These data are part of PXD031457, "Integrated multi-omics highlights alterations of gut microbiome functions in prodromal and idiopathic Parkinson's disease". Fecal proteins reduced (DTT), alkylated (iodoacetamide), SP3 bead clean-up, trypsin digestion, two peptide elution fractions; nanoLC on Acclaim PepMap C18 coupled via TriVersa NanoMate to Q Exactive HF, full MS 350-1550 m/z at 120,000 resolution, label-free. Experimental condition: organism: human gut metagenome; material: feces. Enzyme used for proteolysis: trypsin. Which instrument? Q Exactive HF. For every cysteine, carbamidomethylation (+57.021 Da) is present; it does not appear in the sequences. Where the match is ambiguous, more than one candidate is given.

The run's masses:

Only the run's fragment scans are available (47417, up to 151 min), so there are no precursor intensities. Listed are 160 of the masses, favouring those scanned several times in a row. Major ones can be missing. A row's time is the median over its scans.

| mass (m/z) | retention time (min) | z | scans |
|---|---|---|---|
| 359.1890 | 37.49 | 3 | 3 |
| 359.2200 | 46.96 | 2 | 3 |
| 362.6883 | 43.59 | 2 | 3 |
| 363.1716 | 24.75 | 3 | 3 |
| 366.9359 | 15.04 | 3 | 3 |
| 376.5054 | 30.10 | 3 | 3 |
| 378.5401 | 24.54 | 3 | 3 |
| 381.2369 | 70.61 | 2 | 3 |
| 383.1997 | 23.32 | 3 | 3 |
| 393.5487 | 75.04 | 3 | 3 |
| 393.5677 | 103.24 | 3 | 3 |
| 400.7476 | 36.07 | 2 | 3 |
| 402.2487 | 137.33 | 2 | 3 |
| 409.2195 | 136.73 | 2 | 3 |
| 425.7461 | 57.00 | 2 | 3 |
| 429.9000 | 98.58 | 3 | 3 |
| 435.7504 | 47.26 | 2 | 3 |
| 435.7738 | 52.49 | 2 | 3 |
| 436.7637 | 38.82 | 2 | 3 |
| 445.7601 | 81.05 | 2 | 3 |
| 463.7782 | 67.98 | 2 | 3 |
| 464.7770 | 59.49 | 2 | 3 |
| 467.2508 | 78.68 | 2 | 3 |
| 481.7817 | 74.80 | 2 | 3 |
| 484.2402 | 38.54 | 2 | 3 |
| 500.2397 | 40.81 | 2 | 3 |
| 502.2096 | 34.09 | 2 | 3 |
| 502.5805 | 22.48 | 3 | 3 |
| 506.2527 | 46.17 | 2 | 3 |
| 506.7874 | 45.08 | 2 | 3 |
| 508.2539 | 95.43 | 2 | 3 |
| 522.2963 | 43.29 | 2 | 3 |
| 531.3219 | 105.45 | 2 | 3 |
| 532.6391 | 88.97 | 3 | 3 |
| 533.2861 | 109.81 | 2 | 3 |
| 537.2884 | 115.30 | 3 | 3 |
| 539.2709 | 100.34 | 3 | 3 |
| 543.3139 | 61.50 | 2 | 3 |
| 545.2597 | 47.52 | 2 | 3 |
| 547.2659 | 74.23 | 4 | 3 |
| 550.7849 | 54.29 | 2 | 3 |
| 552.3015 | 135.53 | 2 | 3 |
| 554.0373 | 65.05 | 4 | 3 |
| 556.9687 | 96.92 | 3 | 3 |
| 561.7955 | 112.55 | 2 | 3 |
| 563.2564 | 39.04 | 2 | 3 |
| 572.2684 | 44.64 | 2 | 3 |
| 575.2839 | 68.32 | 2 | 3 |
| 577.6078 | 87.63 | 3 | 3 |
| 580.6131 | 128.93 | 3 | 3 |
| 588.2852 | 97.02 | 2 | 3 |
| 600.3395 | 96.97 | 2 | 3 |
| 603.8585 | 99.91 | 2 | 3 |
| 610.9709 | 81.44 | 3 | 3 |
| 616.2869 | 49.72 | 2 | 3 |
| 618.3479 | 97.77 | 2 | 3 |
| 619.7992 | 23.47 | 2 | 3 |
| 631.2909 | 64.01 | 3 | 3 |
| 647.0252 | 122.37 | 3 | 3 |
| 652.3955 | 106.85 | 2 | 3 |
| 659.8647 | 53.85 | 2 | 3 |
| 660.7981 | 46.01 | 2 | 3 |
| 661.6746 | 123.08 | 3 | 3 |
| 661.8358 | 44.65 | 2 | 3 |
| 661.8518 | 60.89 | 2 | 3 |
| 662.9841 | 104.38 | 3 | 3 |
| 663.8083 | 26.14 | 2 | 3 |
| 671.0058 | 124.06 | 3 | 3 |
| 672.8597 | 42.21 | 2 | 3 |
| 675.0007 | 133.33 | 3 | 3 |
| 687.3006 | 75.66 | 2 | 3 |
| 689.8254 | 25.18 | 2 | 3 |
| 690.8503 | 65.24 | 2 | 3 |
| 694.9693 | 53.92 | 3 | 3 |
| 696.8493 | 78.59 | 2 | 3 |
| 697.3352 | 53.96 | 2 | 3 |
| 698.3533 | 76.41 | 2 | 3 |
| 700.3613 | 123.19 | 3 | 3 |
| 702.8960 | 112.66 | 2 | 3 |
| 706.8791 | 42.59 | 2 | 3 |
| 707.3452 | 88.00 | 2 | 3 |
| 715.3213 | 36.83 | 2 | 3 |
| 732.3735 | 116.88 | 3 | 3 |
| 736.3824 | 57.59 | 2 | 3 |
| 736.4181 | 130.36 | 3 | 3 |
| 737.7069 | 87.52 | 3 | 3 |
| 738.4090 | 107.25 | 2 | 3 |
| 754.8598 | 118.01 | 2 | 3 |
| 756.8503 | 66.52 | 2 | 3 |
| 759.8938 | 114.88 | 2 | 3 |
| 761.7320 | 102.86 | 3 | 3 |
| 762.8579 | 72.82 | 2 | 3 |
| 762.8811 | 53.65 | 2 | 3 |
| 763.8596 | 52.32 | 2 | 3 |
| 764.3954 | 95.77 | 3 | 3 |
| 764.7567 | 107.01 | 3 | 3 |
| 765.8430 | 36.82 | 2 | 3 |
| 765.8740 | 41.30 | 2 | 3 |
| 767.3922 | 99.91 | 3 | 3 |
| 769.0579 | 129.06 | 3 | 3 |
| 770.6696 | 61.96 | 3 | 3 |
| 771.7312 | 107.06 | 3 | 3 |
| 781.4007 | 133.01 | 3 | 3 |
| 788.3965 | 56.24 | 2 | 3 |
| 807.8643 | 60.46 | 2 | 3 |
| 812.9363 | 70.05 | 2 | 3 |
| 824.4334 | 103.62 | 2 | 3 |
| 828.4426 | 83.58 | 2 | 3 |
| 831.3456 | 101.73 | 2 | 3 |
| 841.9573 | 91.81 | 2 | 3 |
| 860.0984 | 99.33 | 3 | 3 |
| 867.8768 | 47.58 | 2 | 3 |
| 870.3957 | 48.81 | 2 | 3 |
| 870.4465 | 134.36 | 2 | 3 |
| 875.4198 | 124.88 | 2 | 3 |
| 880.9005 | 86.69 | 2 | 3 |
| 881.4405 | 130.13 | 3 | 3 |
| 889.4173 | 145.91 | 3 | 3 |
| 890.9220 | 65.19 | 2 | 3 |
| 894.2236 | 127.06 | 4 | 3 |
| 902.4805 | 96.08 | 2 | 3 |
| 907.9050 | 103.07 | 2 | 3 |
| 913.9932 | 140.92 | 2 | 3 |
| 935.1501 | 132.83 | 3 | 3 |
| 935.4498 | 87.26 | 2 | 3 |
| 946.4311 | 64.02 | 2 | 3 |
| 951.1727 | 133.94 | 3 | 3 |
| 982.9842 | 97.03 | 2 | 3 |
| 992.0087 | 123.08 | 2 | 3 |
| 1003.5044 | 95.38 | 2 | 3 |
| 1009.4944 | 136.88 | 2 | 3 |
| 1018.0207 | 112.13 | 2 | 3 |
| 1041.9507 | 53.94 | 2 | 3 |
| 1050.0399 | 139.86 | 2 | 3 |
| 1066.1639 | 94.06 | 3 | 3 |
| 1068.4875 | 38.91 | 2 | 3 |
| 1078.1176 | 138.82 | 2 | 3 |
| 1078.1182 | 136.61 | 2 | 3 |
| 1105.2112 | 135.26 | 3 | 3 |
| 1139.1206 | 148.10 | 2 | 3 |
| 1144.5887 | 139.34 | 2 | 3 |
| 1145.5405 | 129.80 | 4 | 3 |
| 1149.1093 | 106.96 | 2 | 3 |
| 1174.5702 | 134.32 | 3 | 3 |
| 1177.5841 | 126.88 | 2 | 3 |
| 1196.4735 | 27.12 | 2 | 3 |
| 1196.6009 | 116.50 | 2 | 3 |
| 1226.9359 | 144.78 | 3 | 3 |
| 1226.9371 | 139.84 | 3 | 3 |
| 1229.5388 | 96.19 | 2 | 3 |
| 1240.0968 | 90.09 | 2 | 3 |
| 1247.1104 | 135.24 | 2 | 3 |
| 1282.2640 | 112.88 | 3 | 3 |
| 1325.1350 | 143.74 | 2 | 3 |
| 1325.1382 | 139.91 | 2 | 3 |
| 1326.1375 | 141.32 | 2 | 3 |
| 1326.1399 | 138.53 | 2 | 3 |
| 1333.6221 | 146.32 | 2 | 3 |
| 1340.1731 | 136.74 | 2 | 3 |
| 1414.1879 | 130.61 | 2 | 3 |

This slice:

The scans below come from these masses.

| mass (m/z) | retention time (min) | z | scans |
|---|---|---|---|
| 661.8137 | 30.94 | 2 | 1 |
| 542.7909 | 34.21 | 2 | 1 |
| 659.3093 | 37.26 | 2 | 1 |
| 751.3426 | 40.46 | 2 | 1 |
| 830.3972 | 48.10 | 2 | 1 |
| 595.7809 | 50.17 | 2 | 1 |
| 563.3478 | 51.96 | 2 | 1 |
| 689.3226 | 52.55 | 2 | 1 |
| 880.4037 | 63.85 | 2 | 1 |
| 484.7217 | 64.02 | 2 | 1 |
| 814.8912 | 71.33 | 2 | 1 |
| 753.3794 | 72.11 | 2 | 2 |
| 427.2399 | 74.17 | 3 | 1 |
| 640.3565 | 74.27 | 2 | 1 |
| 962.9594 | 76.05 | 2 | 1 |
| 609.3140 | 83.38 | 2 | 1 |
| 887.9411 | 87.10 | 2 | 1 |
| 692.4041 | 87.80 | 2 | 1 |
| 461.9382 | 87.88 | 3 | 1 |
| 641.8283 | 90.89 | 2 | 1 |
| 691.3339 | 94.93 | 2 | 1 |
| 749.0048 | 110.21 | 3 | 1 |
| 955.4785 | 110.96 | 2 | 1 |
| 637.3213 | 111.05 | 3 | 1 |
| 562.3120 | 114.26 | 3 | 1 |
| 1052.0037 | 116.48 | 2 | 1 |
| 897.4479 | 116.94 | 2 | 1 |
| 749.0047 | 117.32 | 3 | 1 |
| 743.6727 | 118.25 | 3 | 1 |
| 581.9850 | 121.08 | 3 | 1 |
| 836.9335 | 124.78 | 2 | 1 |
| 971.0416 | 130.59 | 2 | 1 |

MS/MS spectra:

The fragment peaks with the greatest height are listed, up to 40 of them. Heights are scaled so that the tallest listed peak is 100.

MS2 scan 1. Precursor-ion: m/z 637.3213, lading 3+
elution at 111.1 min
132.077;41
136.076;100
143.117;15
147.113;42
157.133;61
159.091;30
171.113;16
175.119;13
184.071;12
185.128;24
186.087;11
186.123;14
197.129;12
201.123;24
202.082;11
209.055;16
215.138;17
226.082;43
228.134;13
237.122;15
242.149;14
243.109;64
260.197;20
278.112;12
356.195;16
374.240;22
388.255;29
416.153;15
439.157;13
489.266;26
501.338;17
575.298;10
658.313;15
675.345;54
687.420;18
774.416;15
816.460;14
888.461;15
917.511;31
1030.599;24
Ions assigned: imm(Y) (136.076); a2 (157.133); y5 (675.345); y1 (147.113); imm(W) (159.091); y4 (489.266); b2 (185.128); y3 (374.240); y2 (260.197); internal LT (215.138); y7 (888.461); y5-NH3 (658.313); y6 (774.416); internal WDN (416.153); internal QL (242.149); internal LN (228.134); internal YN (278.112); internal LT-H2O (197.129); internal NS-H2O (184.071); internal NS (202.082)
Match: ALNSMQLTYNVWDNLK
Match confidence: confident, 99%
Other contenders: none close

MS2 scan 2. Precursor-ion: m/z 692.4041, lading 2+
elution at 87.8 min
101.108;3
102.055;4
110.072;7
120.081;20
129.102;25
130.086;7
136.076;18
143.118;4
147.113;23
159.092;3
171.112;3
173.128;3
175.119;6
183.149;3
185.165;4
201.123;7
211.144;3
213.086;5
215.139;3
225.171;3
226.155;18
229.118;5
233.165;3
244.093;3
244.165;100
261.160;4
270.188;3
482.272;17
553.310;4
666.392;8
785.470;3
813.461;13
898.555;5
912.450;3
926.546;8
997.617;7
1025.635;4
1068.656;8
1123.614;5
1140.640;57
Ions assigned: y2 (244.165); b10 (1140.640); y1-H2O (129.102); y1 (147.113); imm(F) (120.081); y2-H2O (226.155); b4 (482.272); b7 (813.461); b8 (926.546); b6 (666.392); y1-NH3 (130.086); a8 (898.555); internal PD (213.086); b10-NH3 (1123.614); b5 (553.310); internal IF (261.160); imm(K) (101.108); internal IF-CO (233.165); a7 (785.470); internal LP (211.144); internal LP-CO (183.149)
Match: RLPDAIFIVDPK
Match confidence: confident, 99%
Other contenders: none close

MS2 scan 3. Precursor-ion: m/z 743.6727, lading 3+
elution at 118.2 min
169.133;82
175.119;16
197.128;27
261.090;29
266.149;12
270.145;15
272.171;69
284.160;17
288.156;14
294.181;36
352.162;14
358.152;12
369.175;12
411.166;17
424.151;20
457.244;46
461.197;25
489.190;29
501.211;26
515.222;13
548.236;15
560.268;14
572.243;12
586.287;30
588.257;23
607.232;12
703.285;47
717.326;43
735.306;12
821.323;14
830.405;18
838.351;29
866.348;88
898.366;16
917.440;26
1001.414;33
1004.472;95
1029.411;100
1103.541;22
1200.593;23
Ions assigned: b8 (1029.411); y8 (1004.472); b7 (866.348); internal PV-CO (169.133); b6 (703.285); y3 (457.244); y5 (717.326); y2 (294.181); a8 (1001.414); y4 (586.287); internal ME (261.090); a7 (838.351); b4 (489.190); internal PV (197.128); y7 (917.440); a4 (461.197); y10 (1200.593); b5 (588.257); y9 (1103.541); internal MEY (424.151); y6 (830.405); internal PVS (284.160); internal SSL-H2O (270.145); a5 (560.268); internal SSL (288.156); internal HVD (352.162); internal YHVD (515.222); internal GYH (358.152); internal PVS-H2O (266.149)
Match: MGYHVDYYPVSSLMEYFK
Match confidence: confident, 99%
Other contenders: none close

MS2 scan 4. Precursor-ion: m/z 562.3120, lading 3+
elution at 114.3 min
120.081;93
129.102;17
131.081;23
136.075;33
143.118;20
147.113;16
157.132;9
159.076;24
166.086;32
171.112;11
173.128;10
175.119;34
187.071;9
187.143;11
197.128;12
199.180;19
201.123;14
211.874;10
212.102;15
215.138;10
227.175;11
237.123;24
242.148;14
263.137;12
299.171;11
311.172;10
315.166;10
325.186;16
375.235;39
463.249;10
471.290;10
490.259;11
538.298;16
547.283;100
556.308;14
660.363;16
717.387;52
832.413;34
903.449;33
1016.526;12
Ions assigned: y5 (547.283); y7 (717.387); y3 (375.235); y8 (832.413); y1 (175.119); y9 (903.449); y4-NH3(2+) (237.123); b2 (159.076); a2 (131.081); internal AV-CO (143.118); internal LL-CO (199.180); y6 (660.363); b7-H2O (538.298); internal TV (201.123); internal IGA (242.148); b7 (556.308); y10 (1016.526); y4 (490.259); internal GIGA (299.171); internal AV (171.112); internal LL (227.175); b4 (315.166); internal TV-CO (173.128); internal AD (187.071)
Match: SAVGIGALLADGIGDTVR
Match confidence: confident, 99%
Other contenders: none close

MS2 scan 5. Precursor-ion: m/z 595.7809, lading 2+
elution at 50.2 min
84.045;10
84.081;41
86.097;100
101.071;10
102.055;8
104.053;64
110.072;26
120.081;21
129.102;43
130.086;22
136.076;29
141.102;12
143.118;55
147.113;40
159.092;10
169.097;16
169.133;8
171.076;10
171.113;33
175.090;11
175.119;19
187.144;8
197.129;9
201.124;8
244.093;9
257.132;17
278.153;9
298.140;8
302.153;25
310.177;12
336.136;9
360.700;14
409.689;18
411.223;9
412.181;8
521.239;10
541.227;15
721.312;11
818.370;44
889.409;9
Ions assigned: imm(L/I) (86.097); imm(M) (104.053); a2 (143.118); y7 (818.370); y1-H2O (129.102); imm(K-NH3) (84.081); y1 (147.113); b2 (171.113); b3 (302.153); y1-NH3 (130.086); y7(2+) (409.689); internal AP (169.097); internal PAENE (541.227); internal AP-CO (141.102); y6 (721.312); imm(E-H2O) (84.045); y4 (521.239); y8 (889.409); y2 (278.153); internal EN (244.093); internal PAEN (412.181); internal PAE (298.140); imm(E) (102.055)
Match: GIMAPAENEMK
Match confidence: confident, 99%
Other contenders: none close

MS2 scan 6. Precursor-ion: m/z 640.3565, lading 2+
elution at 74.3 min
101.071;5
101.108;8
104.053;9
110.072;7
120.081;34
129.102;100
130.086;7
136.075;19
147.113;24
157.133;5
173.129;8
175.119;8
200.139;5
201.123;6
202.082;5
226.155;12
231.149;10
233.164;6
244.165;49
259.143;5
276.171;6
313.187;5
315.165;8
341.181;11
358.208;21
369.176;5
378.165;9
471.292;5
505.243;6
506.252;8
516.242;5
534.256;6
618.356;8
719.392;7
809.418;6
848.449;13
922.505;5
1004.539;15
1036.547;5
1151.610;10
Ions assigned: nothing assigned
Match: unknown

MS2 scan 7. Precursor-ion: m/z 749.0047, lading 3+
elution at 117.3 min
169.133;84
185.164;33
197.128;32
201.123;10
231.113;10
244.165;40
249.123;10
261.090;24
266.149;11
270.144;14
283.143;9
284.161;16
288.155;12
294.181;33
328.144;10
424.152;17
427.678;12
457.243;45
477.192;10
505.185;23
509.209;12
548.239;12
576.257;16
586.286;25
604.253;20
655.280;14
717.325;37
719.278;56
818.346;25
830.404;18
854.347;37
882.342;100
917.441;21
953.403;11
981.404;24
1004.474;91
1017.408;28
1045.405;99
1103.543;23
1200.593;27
Relative to scan 3, this peptide measures about 16.00 Da heavier. Shared peaks include that scan's y3, y4, y5, y6, y7, y8, y9 and y10. Moved by the same mass: that scan's b4 to 505.185, b5 to 604.253, b6 to 719.278, b7 to 882.342, b8 to 1045.405.
Ions assigned: b7 (882.342); b8 (1045.405); y8 (1004.474); internal PV-CO (169.133); b6 (719.278); y3 (457.243); y5 (717.325); a7 (854.347); y2 (294.181); internal PV (197.128); a8 (1017.408); y10 (1200.593); b7-CH4SO (818.346); y4 (586.286); internal ME (261.090); b8-CH4SO (981.404); b4 (505.185); y9 (1103.543); y7 (917.441); b5 (604.253); y6 (830.404); internal MEY (424.152); a5 (576.257); internal PVS (284.161); b6-CH4SO (655.280); internal SSL-H2O (270.144); internal SSL (288.155); internal PVS-H2O (266.149); internal SL (201.123); a4 (477.192)
Match: M(+15.99)GYHVDYYPVSSLMEYFK
Match confidence: confident, 99%
Other contenders: none close

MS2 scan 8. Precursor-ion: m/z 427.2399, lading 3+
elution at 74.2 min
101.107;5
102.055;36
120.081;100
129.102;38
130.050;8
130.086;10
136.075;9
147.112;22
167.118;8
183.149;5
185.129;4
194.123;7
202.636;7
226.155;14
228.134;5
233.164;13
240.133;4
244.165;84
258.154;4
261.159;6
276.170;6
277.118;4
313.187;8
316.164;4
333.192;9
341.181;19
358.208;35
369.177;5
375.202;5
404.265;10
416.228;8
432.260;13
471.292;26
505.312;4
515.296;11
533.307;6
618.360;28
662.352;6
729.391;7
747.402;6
Ions assigned: nothing assigned
Match: no reliable match

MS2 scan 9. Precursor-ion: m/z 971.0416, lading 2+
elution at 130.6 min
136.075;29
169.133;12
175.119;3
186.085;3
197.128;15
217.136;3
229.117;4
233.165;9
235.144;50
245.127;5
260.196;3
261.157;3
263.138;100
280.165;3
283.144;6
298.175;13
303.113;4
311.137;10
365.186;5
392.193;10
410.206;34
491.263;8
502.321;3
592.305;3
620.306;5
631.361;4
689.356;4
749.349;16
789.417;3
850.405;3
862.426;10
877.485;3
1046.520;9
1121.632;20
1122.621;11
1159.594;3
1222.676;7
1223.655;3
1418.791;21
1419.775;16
Ions assigned: b2 (263.138); a2 (235.144); b3 (410.206); imm(Y) (136.075); y12 (1418.791); y9 (1121.632); internal PFFVEE (749.349); internal PV (197.128); internal PVT (298.175); internal PV-CO (169.133); b3-H2O (392.193); internal YF (311.137); internal FL-CO (233.165); internal PFFV (491.263); y10 (1222.676); internal YF-CO (283.144); internal PFFVE (620.306); b2-H2O (245.127); y5 (631.361); internal VE (229.117); internal FL (261.157); internal PVT-H2O (280.165); y4 (502.321); y2 (260.196)
Match: VYFLPVTPFFVEEIIK
Match confidence: confident, 99%
Other contenders: none close

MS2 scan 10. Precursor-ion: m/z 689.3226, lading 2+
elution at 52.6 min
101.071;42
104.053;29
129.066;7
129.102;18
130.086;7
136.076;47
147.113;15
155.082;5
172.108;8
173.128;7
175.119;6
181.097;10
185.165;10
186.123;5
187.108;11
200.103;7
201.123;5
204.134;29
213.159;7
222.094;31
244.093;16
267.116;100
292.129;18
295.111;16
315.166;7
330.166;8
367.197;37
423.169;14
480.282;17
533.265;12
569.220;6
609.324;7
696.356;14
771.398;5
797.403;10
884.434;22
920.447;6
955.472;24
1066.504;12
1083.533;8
Ions assigned: a2 (267.116); imm(Y) (136.076); imm(Q) (101.071); y3 (367.197); imm(M) (104.053); y2 (204.134); y9 (955.472); y8 (884.434); internal YQ (292.129); y1-H2O (129.102); y4 (480.282); b2 (295.111); y1 (147.113); y6 (696.356); b3 (423.169); y10-H2O(2+) (533.265); y10-NH3 (1066.504); y2-NH3 (187.108); y7 (797.403); internal SEL (330.166); internal QA-CO (172.108); y10 (1083.533); y5 (609.324); internal QA (200.103); y1-NH3 (130.086); y2-H2O (186.123)
Match: MYQASTSELYGK
Match confidence: confident, 99%
Other contenders: none close

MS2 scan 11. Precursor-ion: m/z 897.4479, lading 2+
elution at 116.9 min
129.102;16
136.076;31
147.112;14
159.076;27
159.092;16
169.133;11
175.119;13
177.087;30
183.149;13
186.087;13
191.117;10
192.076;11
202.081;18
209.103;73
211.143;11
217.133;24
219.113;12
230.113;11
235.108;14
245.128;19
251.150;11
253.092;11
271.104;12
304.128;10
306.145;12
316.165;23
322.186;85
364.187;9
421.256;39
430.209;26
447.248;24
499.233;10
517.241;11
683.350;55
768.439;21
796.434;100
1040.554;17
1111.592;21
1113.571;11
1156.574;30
Ions assigned: b7 (796.434); b3 (322.186); b2 (209.103); b6 (683.350); b4 (421.256); y2 (177.087); y2-H2O (159.076); internal PFAN (430.209); b8(2+) (447.248); internal PF-CO (217.133); internal PFA (316.165); a7 (768.439); b10 (1111.592); internal PF (245.128); internal NS (202.081); b9 (1040.554); internal SF (235.108); internal LP-CO (183.149); internal AN (186.087); internal SFA (306.145); internal FA (219.113); internal LP (211.143); internal HL (251.150); internal PFANS (517.241); y3-H2O (230.113); internal FA-CO (191.117)
Match: AHLVFDLPFANSSFASA
Match confidence: confident, 99%
Other contenders: none close

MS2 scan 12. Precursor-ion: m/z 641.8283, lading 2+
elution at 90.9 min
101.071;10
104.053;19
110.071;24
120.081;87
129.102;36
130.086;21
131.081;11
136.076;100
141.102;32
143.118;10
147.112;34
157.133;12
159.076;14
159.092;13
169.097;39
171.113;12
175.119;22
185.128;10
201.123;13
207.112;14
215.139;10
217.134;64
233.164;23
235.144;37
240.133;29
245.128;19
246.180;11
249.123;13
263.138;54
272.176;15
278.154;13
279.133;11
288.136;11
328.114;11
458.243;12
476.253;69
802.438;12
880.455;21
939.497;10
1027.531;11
Ions assigned: imm(F) (120.081); y4 (476.253); y1-H2O (129.102); y1 (147.112); y1-NH3 (130.086); y8 (880.455); imm(M) (104.053); b2 (159.076); y2 (278.154); y4-H2O (458.243); a2 (131.081); y9 (1027.531)
Match: GTPFGTFVPTMK
Match confidence: confident, 99%
Other contenders: none close

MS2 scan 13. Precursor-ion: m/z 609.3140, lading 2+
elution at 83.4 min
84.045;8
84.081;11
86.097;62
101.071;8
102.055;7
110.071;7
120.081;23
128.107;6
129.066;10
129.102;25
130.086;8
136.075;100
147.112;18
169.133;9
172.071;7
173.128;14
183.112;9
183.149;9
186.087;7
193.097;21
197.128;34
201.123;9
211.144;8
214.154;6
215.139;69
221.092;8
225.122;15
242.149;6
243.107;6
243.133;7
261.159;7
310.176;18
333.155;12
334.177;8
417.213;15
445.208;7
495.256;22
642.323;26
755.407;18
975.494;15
Ions assigned: imm(Y) (136.075); a2 (215.139); imm(L/I) (86.097); y1-H2O (129.102); imm(F) (120.081); y4 (495.256); internal YG-CO (193.097); y2 (310.176); y1 (147.112); b2-H2O (225.122); y8 (975.494); imm(K-NH3) (84.081); internal LYG (334.177); imm(Q) (101.071); imm(E-H2O) (84.045); y1-NH3 (130.086); internal YG (221.092); internal GQ (186.087); a1 (102.055); internal FL (261.159); b2 (243.133)
Match: EIGFLYGQYK
Match confidence: fairly confident, 90%
Other contenders: none close

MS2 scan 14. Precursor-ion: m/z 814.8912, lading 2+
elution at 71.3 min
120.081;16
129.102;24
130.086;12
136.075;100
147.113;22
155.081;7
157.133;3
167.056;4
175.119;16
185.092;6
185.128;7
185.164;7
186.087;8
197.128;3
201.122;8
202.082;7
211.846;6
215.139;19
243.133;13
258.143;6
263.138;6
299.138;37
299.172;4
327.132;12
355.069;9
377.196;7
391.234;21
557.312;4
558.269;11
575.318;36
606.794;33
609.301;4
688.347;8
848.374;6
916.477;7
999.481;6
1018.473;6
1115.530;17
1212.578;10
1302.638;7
Ions assigned: imm(Y) (136.075); a2 (299.138); y5 (575.318); y1-H2O (129.102); y1 (147.113); y3 (391.234); imm(F) (120.081); y1-NH3 (130.086); b2 (327.132); internal NA (186.087); internal SN (202.082); y8 (916.477); y12 (1302.638); internal PS (185.092); y5-H2O (557.312)
Match: YYSNNANNLPSPFK
Match confidence: fairly confident, 90%
Other contenders: none close

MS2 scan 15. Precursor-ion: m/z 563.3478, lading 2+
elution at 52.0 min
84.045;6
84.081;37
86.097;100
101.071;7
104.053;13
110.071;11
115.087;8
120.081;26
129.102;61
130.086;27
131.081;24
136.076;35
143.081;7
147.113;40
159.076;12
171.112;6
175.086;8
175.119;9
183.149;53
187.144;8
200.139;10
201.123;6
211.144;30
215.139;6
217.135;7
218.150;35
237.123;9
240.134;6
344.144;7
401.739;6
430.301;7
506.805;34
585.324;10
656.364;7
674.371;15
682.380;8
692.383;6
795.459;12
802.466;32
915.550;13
Ions assigned: nothing assigned
Match: not identified

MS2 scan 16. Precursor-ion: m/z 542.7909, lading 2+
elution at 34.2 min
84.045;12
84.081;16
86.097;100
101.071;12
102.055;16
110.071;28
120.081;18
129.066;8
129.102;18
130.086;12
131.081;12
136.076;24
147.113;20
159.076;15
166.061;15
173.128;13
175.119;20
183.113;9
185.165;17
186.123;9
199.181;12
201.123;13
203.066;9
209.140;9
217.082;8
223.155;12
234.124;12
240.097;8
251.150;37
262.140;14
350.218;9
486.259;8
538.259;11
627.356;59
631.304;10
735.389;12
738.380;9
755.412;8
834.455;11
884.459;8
Ions assigned: imm(L/I) (86.097); y5 (627.356); y1 (175.119); imm(E) (102.055); a2 (173.128); b2 (201.123); imm(E-H2O) (84.045); imm(Q) (101.071); b2-H2O (183.113); y6-NH3 (738.380); y6 (755.412); y7 (884.459)
Match: LSEQPNLQR
Match confidence: confident, 99%
Other contenders: none close

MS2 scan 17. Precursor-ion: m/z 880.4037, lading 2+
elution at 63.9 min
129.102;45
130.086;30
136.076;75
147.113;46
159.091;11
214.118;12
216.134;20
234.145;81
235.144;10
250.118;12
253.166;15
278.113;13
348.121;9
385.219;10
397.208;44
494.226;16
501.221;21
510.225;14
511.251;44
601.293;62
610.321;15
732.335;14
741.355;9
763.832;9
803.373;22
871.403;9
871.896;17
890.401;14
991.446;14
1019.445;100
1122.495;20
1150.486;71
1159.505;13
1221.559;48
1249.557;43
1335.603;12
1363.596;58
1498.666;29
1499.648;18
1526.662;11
Ions assigned: b9 (1019.445); y2 (234.145); imm(Y) (136.076); b10 (1150.486); b5 (601.293); b12 (1363.596); a11 (1221.559); y1 (147.113); y1-H2O (129.102); y4 (511.251); y3 (397.208); b11 (1249.557); y1-NH3 (130.086); a13 (1498.666); b7 (803.373); b9-H2O(2+) (501.221); y2-H2O (216.134); a10 (1122.495); parent-NH3(2+) (871.896); y4-NH3 (494.226); b2-NH3 (253.166); y5 (610.321); a9 (991.446); b8 (890.401); b9(2+) (510.225); b6 (732.335); y10 (1159.505); internal NY (278.113); internal NY-CO (250.118); a12 (1335.603); internal VN (214.118); b13 (1526.662); b3 (385.219); b13(2+) (763.832); y6 (741.355); internal TDM (348.121); parent-H2O(2+) (871.403)
Match: IRDTDMASEMVNYSK
Match confidence: confident, 99%
Other contenders: none close

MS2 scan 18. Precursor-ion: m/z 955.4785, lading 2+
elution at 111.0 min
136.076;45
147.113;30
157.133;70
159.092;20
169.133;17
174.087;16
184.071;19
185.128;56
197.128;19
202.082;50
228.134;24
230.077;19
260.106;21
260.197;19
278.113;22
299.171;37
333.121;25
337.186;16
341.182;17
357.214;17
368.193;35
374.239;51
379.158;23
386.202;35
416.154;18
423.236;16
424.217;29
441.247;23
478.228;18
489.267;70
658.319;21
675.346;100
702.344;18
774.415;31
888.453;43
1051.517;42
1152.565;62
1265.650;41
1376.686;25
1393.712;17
Same neutral mass as scan 1, at another charge and at about the same time. The peaks in common include scan 1's b2, y1, y2, y3, y4, y5, y6 and y7.
Ions assigned: y5 (675.346); a2 (157.133); y4 (489.267); y9 (1152.565); b2 (185.128); y3 (374.239); internal NS (202.082); imm(Y) (136.076); y7 (888.453); y8 (1051.517); y10 (1265.650); b3 (299.171); b4 (386.202); b4-H2O (368.193); y6 (774.415); y1 (147.113); internal NSM (333.121); y11-NH3 (1376.686); internal LN (228.134); internal TYN (379.158); internal YN (278.113); internal MQ (260.106); y5-NH3 (658.319); imm(W) (159.092); y2 (260.197); internal DN (230.077); internal NS-H2O (184.071); internal WDN (416.154); internal TYNV (478.228); y3-NH3 (357.214); y11 (1393.712); internal NS-CO (174.087)
Match: ALNSMQLTYNVWDNLK
Match confidence: confident, 99%
Other contenders: none close

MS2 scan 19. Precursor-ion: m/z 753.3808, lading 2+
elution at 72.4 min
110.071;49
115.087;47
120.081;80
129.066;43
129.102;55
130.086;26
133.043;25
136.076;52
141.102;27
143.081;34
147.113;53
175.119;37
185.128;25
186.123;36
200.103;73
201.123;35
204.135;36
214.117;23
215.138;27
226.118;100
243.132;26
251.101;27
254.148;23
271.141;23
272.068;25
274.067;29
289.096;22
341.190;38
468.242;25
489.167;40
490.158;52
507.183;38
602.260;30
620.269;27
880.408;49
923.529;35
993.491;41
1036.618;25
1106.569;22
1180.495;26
Ions assigned: nothing assigned
Match: none found

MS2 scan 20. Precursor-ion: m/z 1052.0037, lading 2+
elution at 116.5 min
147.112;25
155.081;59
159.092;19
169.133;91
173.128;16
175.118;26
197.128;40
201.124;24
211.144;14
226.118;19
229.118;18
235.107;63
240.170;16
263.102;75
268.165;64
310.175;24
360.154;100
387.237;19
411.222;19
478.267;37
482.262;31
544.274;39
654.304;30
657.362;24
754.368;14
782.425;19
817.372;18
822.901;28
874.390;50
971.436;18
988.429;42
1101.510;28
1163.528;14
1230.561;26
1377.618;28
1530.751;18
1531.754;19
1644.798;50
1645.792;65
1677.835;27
Ions assigned: b3 (360.154); internal PV-CO (169.133); b2 (263.102); y15+i (1645.792); internal PGL (268.165); a2 (235.107); internal PG (155.081); y15 (1644.798); y8 (874.390); y9 (988.429); internal PV (197.128); internal PGLFE (544.274); y4 (482.262); y6 (654.304); y12 (1377.618); y10 (1101.510); y15(2+) (822.901); y11 (1230.561); y1 (147.112); y2 (310.175); internal PGLFEL (657.362); y3 (411.222); y7 (817.372)
Match: DFPVPGLFELNGYGDATYK
Match confidence: confident, 99%
Other contenders: none close

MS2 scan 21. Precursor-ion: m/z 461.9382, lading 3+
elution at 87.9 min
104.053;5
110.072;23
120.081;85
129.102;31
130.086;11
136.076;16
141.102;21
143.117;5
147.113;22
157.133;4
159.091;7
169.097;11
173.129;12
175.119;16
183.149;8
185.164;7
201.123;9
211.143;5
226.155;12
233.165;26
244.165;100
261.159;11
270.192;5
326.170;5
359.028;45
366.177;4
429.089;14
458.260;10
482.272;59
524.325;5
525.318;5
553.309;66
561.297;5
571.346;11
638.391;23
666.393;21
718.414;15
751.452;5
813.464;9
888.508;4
Same neutral mass as scan 2, in a different charge state and at about the same time. The peaks in common include scan 2's b4, b5, b6, b7, y1 and y2.
Ions assigned: y2 (244.165); imm(F) (120.081); b5 (553.309); b4 (482.272); y1-H2O (129.102); internal IF-CO (233.165); y1 (147.113); b6 (666.393); b3-H2O(2+) (175.119); y6 (718.414); y2-H2O (226.155); y5 (571.346); y1-NH3 (130.086); internal IF (261.159); y4 (458.260); b7 (813.464); internal LP-CO (183.149); internal LPD (326.170); internal LP (211.143); b2 (270.192)
Match: RLPDAIFIVDPK
Match confidence: confident, 99%
Other contenders: none close

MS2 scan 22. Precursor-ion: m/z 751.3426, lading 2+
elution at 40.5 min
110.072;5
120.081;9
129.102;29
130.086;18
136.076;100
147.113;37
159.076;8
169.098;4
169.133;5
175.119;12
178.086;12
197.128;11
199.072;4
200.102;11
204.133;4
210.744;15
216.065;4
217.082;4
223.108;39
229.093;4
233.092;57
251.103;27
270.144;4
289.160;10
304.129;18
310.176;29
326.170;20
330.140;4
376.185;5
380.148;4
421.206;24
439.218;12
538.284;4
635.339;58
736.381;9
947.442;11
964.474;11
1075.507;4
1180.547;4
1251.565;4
Ions assigned: imm(Y) (136.076); y5 (635.339); b2-H2O (233.092); a2 (223.108); y1 (147.113); y2 (310.176); y1-H2O (129.102); b2 (251.103); y3-H2O (421.206); internal PVE (326.170); y1-NH3 (130.086); b3-H2O (304.129); y3 (439.218); internal PV (197.128); y8 (964.474); y8-NH3 (947.442); y6 (736.381); internal SA (159.076); internal PV-CO (169.133); internal NN (229.093); y4 (538.284); internal SE (217.082); internal NNT (330.140); y10 (1180.547); internal SE-H2O (199.072); y9-H2O (1075.507)
Match: YSASENNTPVEYK
Match confidence: confident, 99%
Other contenders: none close

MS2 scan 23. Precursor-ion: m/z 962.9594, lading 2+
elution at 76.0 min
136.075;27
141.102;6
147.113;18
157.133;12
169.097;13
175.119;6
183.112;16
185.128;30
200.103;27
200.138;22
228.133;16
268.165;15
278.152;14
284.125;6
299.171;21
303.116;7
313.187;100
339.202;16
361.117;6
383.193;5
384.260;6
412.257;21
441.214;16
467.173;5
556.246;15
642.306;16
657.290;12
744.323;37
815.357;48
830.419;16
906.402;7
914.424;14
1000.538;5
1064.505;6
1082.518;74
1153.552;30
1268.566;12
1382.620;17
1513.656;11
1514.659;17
Ions assigned: b3 (313.187); y10 (1082.518); y7 (815.357); y6 (744.323); y11 (1153.552); b2 (185.128); imm(Y) (136.075); internal AQ (200.103); internal QV-CO (200.138); internal AQV (299.171); b4 (412.257); y1 (147.113); y14+i (1514.659); y13 (1382.620); y3 (441.214); internal QV (228.133); internal APAV (339.202); internal PAV (268.165); y4 (556.246); y2 (278.152); y8 (914.424); internal AP (169.097); y12 (1268.566); a2 (157.133); y5 (657.290); y14 (1513.656); y17(2+) (906.402); a4 (384.260); internal DAP (284.125); internal MND (361.117); internal AP-CO (141.102); y10-H2O (1064.505); internal STDY (467.173)
Match: IAQVMNDAPAVASTDYMK
Match confidence: confident, 99%
Other contenders: none close

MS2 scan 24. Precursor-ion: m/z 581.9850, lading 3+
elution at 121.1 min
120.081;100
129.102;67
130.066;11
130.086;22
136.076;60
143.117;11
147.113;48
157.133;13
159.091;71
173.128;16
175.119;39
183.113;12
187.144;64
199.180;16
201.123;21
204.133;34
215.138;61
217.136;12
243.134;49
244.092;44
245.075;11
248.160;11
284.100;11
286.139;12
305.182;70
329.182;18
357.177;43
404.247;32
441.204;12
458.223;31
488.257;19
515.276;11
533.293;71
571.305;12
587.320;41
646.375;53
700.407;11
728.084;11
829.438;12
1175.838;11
Ions assigned: y5 (533.293); y3 (305.182); y1-H2O (129.102); a2 (187.144); b2 (215.138); y6 (646.375); internal EL (243.134); y1 (147.113); internal NE (244.092); internal LNE (357.177); y11(2+) (587.320); y2 (204.133); y4 (404.247); b4 (458.223); y1-NH3 (130.086); internal VT (201.123); b3 (329.182); internal VT-CO (173.128); internal DGL (286.139); b5 (571.305); b4-NH3 (441.204); internal VT-H2O (183.113); y5-H2O (515.276); internal ED (245.075)
Match: TLNELIEDGLIEVTGK
Match confidence: confident, 99%
Other contenders: none close

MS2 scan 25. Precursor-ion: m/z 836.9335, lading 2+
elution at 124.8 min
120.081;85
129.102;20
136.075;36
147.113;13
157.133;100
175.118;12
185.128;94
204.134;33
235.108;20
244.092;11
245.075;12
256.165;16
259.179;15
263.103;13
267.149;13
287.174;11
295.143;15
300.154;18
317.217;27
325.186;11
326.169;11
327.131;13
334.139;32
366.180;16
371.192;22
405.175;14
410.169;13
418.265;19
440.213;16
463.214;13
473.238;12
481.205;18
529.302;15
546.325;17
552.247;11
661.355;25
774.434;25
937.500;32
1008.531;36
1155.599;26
Ions assigned: a2 (157.133); b2 (185.128); imm(F) (120.081); y9 (1008.531); imm(Y) (136.075); y2 (204.134); y8 (937.500); internal ADF (334.139); y3 (317.217); y10 (1155.599); y6 (661.355); y7 (774.434); b4 (371.192); internal AY (235.108); y1-H2O (129.102); y4 (418.265); internal LAD (300.154); internal ADFF (481.205); y5 (546.325); b3 (256.165); internal FFA (366.180); internal FF (295.143); y5-NH3 (529.302); internal DFF (410.169); internal DF (263.103); internal FF-CO (267.149); y1 (147.113); internal AYLD (463.214); internal DQ (244.092)
Match: ALADFFAYLDQTIGK
Match confidence: confident, 99%
Other contenders: none close

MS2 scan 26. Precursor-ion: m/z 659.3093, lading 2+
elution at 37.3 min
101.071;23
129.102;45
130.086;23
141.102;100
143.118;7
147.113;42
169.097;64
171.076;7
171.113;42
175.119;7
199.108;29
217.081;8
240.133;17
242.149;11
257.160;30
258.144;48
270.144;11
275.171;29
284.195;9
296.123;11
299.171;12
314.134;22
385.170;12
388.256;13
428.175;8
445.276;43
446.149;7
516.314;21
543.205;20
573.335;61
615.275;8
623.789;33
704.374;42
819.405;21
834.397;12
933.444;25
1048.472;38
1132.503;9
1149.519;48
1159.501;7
Ions assigned: a2 (141.102); b2 (169.097); y6 (573.335); y11 (1149.519); y2-NH3 (258.144); y1-H2O (129.102); y4 (445.276); y1 (147.113); y7 (704.374); internal GL (171.113); y10 (1048.472); y12(2+) (623.789); y2-H2O (257.160); internal PT (199.108); y2 (275.171); y9 (933.444); y1-NH3 (130.086); imm(Q) (101.071); internal PTD (314.134); y5 (516.314); y8 (819.405); internal PTDND (543.205); y3 (388.256); internal GLQ (299.171); b4 (385.170); internal PTD-H2O (296.123); b3 (270.144); a3 (242.149); y11-NH3 (1132.503); internal TD (217.081); internal PTDN (428.175); y12-NH3(2+) (615.275); internal GL-CO (143.118); internal TDND (446.149)
Match: APTDNDMGAGLQK
Match confidence: confident, 99%
Other contenders: none close

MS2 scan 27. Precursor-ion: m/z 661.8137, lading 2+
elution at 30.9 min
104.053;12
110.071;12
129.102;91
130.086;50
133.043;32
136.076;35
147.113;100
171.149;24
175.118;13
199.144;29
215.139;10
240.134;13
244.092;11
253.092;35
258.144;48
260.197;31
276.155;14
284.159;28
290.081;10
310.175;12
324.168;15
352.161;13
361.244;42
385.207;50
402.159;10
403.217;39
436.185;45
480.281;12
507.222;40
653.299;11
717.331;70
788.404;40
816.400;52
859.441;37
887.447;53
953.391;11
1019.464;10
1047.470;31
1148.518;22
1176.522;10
Ions assigned: y1 (147.113); y1-H2O (129.102); b6 (717.331); b8 (887.447); b7 (816.400); y1-NH3 (130.086); y2-H2O (258.144); y3 (436.185); y4 (507.222); a7 (788.404); y8-H2O (859.441); imm(C(cam)) (133.043); b9 (1047.470); y10-H2O (1148.518); y2 (276.155); parent-NH3(2+) (653.299); internal TL (215.139); b10 (1176.522); internal CE (290.081)
Match: RCETLGVACEK
Match confidence: confident, 99%
Other contenders: none close

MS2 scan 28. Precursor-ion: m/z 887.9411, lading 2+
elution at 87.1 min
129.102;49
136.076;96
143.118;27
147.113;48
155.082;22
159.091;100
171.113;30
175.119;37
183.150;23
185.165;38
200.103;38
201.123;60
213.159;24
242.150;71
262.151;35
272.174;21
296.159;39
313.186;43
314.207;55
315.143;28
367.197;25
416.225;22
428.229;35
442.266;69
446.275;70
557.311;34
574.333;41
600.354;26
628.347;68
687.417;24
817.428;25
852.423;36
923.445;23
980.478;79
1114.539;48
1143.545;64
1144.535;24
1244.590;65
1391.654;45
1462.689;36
Ions assigned: imm(Y) (136.076); b10 (980.478); y12 (1244.590); y11 (1143.545); y13 (1391.654); b3 (313.186); b3-NH3 (296.159); b2 (200.103); y1 (175.119); b8 (852.423); y14 (1462.689); y2 (262.151); b4-NH3 (367.197); b9 (923.445)
Match: QALAFTYGAGGAYIESR
Match confidence: confident, 99%
Other contenders: none close

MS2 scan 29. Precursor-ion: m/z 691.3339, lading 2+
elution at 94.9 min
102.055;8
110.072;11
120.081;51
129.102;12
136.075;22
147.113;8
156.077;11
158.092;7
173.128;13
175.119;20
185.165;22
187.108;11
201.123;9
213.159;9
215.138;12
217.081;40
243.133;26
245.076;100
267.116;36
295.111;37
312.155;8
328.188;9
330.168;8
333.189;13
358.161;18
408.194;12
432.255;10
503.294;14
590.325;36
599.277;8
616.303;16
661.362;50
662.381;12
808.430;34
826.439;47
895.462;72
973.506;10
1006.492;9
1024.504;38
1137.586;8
Ions assigned: b2 (245.076); y9 (895.462); imm(F) (120.081); y7 (661.362); a2 (217.081); y10 (1024.504); y6 (590.325); y8 (808.430); internal EL (243.133); y1 (175.119); b3 (358.161); y5 (503.294); y3 (333.189); internal VT-CO (173.128); internal EL-CO (215.138); y4 (432.255); internal VT (201.123); y10-H2O (1006.492); a3 (330.168); y11 (1137.586); imm(E) (102.055); y1-NH3 (158.092)
Match: DELESFASAVTGR
Match confidence: confident, 99%
Other contenders: none close

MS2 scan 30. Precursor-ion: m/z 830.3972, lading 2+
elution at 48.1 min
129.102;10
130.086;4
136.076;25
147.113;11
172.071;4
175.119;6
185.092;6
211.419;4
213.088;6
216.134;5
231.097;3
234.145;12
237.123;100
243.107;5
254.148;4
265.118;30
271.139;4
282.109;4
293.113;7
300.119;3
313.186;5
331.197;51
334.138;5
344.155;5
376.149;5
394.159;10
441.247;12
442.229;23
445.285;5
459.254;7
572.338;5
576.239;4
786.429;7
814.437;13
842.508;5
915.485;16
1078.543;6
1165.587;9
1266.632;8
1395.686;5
Ions assigned: a2 (237.123); y3 (331.197); b2 (265.118); imm(Y) (136.076); y4-NH3 (442.229); y9 (915.485); y8 (814.437); y2 (234.145); y4-H2O (441.247); y1 (147.113); b3 (394.159); y1-H2O (129.102); y11 (1165.587); y12 (1266.632); y4 (459.254); internal YE (293.113); internal ET-H2O (213.088); y10 (1078.543); internal PS (185.092); b3-H2O (376.149); internal TGNA (344.155); y2-H2O (216.134); y5 (572.338); internal GNA (243.107); y3-H2O (313.186); y13 (1395.686); internal GN (172.071); y1-NH3 (130.086); internal ET (231.097)
Match: TYETSYTGNAIQPSK
Match confidence: confident, 99%
Other contenders: none close

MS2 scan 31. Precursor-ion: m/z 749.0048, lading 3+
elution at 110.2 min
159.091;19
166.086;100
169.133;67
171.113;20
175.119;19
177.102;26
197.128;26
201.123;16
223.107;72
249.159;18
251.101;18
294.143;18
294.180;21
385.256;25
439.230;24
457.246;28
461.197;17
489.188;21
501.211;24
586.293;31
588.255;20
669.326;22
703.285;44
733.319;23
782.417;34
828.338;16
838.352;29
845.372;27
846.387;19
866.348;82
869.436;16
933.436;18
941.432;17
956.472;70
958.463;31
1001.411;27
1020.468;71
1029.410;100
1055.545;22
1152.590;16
Compared with scan 3, this peptide measures about 16.00 Da heavier. Recurring here: scan 3's b4, b5, b6, b7, b8, y2 and y3. Moved by the same mass: that scan's y5 to 733.319, y7 to 933.436, y8 to 1020.468.
Ions assigned: b8 (1029.410); b7 (866.348); y8 (1020.468); y8-CH4SO (956.472); b6 (703.285); a7 (838.352); y3 (457.246); a8 (1001.411); y3-H2O (439.230); y5 (733.319); y5-CH4SO (669.326); b4 (489.188); y2 (294.180); b5 (588.255); y7 (933.436); a4 (461.197); y7-CH4SO (869.436); y10-CH4SO (1152.590)
Match: MGYHVDYYPVSSLM(+15.99)EYFK
Match confidence: confident, 98%
Other contenders: none close

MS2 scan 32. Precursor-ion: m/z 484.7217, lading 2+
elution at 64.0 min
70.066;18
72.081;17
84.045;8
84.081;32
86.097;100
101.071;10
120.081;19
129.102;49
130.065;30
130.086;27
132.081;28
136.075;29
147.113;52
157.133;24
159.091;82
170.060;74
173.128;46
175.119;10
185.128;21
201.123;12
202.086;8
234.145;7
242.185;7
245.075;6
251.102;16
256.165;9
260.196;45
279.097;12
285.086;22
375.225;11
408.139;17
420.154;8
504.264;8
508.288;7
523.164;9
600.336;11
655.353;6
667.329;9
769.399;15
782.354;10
Ions assigned: imm(L/I) (86.097); imm(W) (159.091); y1 (147.113); y1-H2O (129.102); y2 (260.196); imm(K-NH3) (84.081); imm(Y) (136.075); y1-NH3 (130.086); internal DYE (408.139); y3 (375.225); y6 (782.354); y5 (667.329); internal DYED (523.164); imm(E-H2O) (84.045); y4 (504.264); y2-H2O (242.185)
Match: WDYEDLK
Match confidence: confident, 99%
Other contenders: none close

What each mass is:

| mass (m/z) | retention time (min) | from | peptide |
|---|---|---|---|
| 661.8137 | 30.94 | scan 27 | RCETLGVACEK |
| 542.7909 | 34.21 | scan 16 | LSEQPNLQR |
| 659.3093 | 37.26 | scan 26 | APTDNDMGAGLQK |
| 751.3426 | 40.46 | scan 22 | YSASENNTPVEYK |
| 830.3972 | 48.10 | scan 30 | TYETSYTGNAIQPSK |
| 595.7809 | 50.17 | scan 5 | GIMAPAENEMK |
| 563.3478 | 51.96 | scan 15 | unknown |
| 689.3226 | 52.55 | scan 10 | MYQASTSELYGK |
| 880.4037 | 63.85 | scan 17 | IRDTDMASEMVNYSK |
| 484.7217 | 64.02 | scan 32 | WDYEDLK |
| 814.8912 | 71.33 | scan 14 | YYSNNANNLPSPFK |
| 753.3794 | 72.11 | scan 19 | unknown |
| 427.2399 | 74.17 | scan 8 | unknown |
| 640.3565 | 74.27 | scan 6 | unknown |
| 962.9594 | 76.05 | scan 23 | IAQVMNDAPAVASTDYMK |
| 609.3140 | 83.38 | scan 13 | EIGFLYGQYK |
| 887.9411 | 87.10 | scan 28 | QALAFTYGAGGAYIESR |
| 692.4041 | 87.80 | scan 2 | RLPDAIFIVDPK |
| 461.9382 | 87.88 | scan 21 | RLPDAIFIVDPK |
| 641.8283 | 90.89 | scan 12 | GTPFGTFVPTMK |
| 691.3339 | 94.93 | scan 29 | DELESFASAVTGR |
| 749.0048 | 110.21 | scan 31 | MGYHVDYYPVSSLM(+15.99)EYFK |
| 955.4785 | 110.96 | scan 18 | ALNSMQLTYNVWDNLK |
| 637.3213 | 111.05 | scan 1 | ALNSMQLTYNVWDNLK |
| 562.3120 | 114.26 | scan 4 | SAVGIGALLADGIGDTVR |
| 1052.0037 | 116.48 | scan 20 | DFPVPGLFELNGYGDATYK |
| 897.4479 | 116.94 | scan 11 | AHLVFDLPFANSSFASA |
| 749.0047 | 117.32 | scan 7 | M(+15.99)GYHVDYYPVSSLMEYFK |
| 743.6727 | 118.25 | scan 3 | MGYHVDYYPVSSLMEYFK |
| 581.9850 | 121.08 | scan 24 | TLNELIEDGLIEVTGK |
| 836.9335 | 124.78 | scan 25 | ALADFFAYLDQTIGK |
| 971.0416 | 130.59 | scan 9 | VYFLPVTPFFVEEIIK |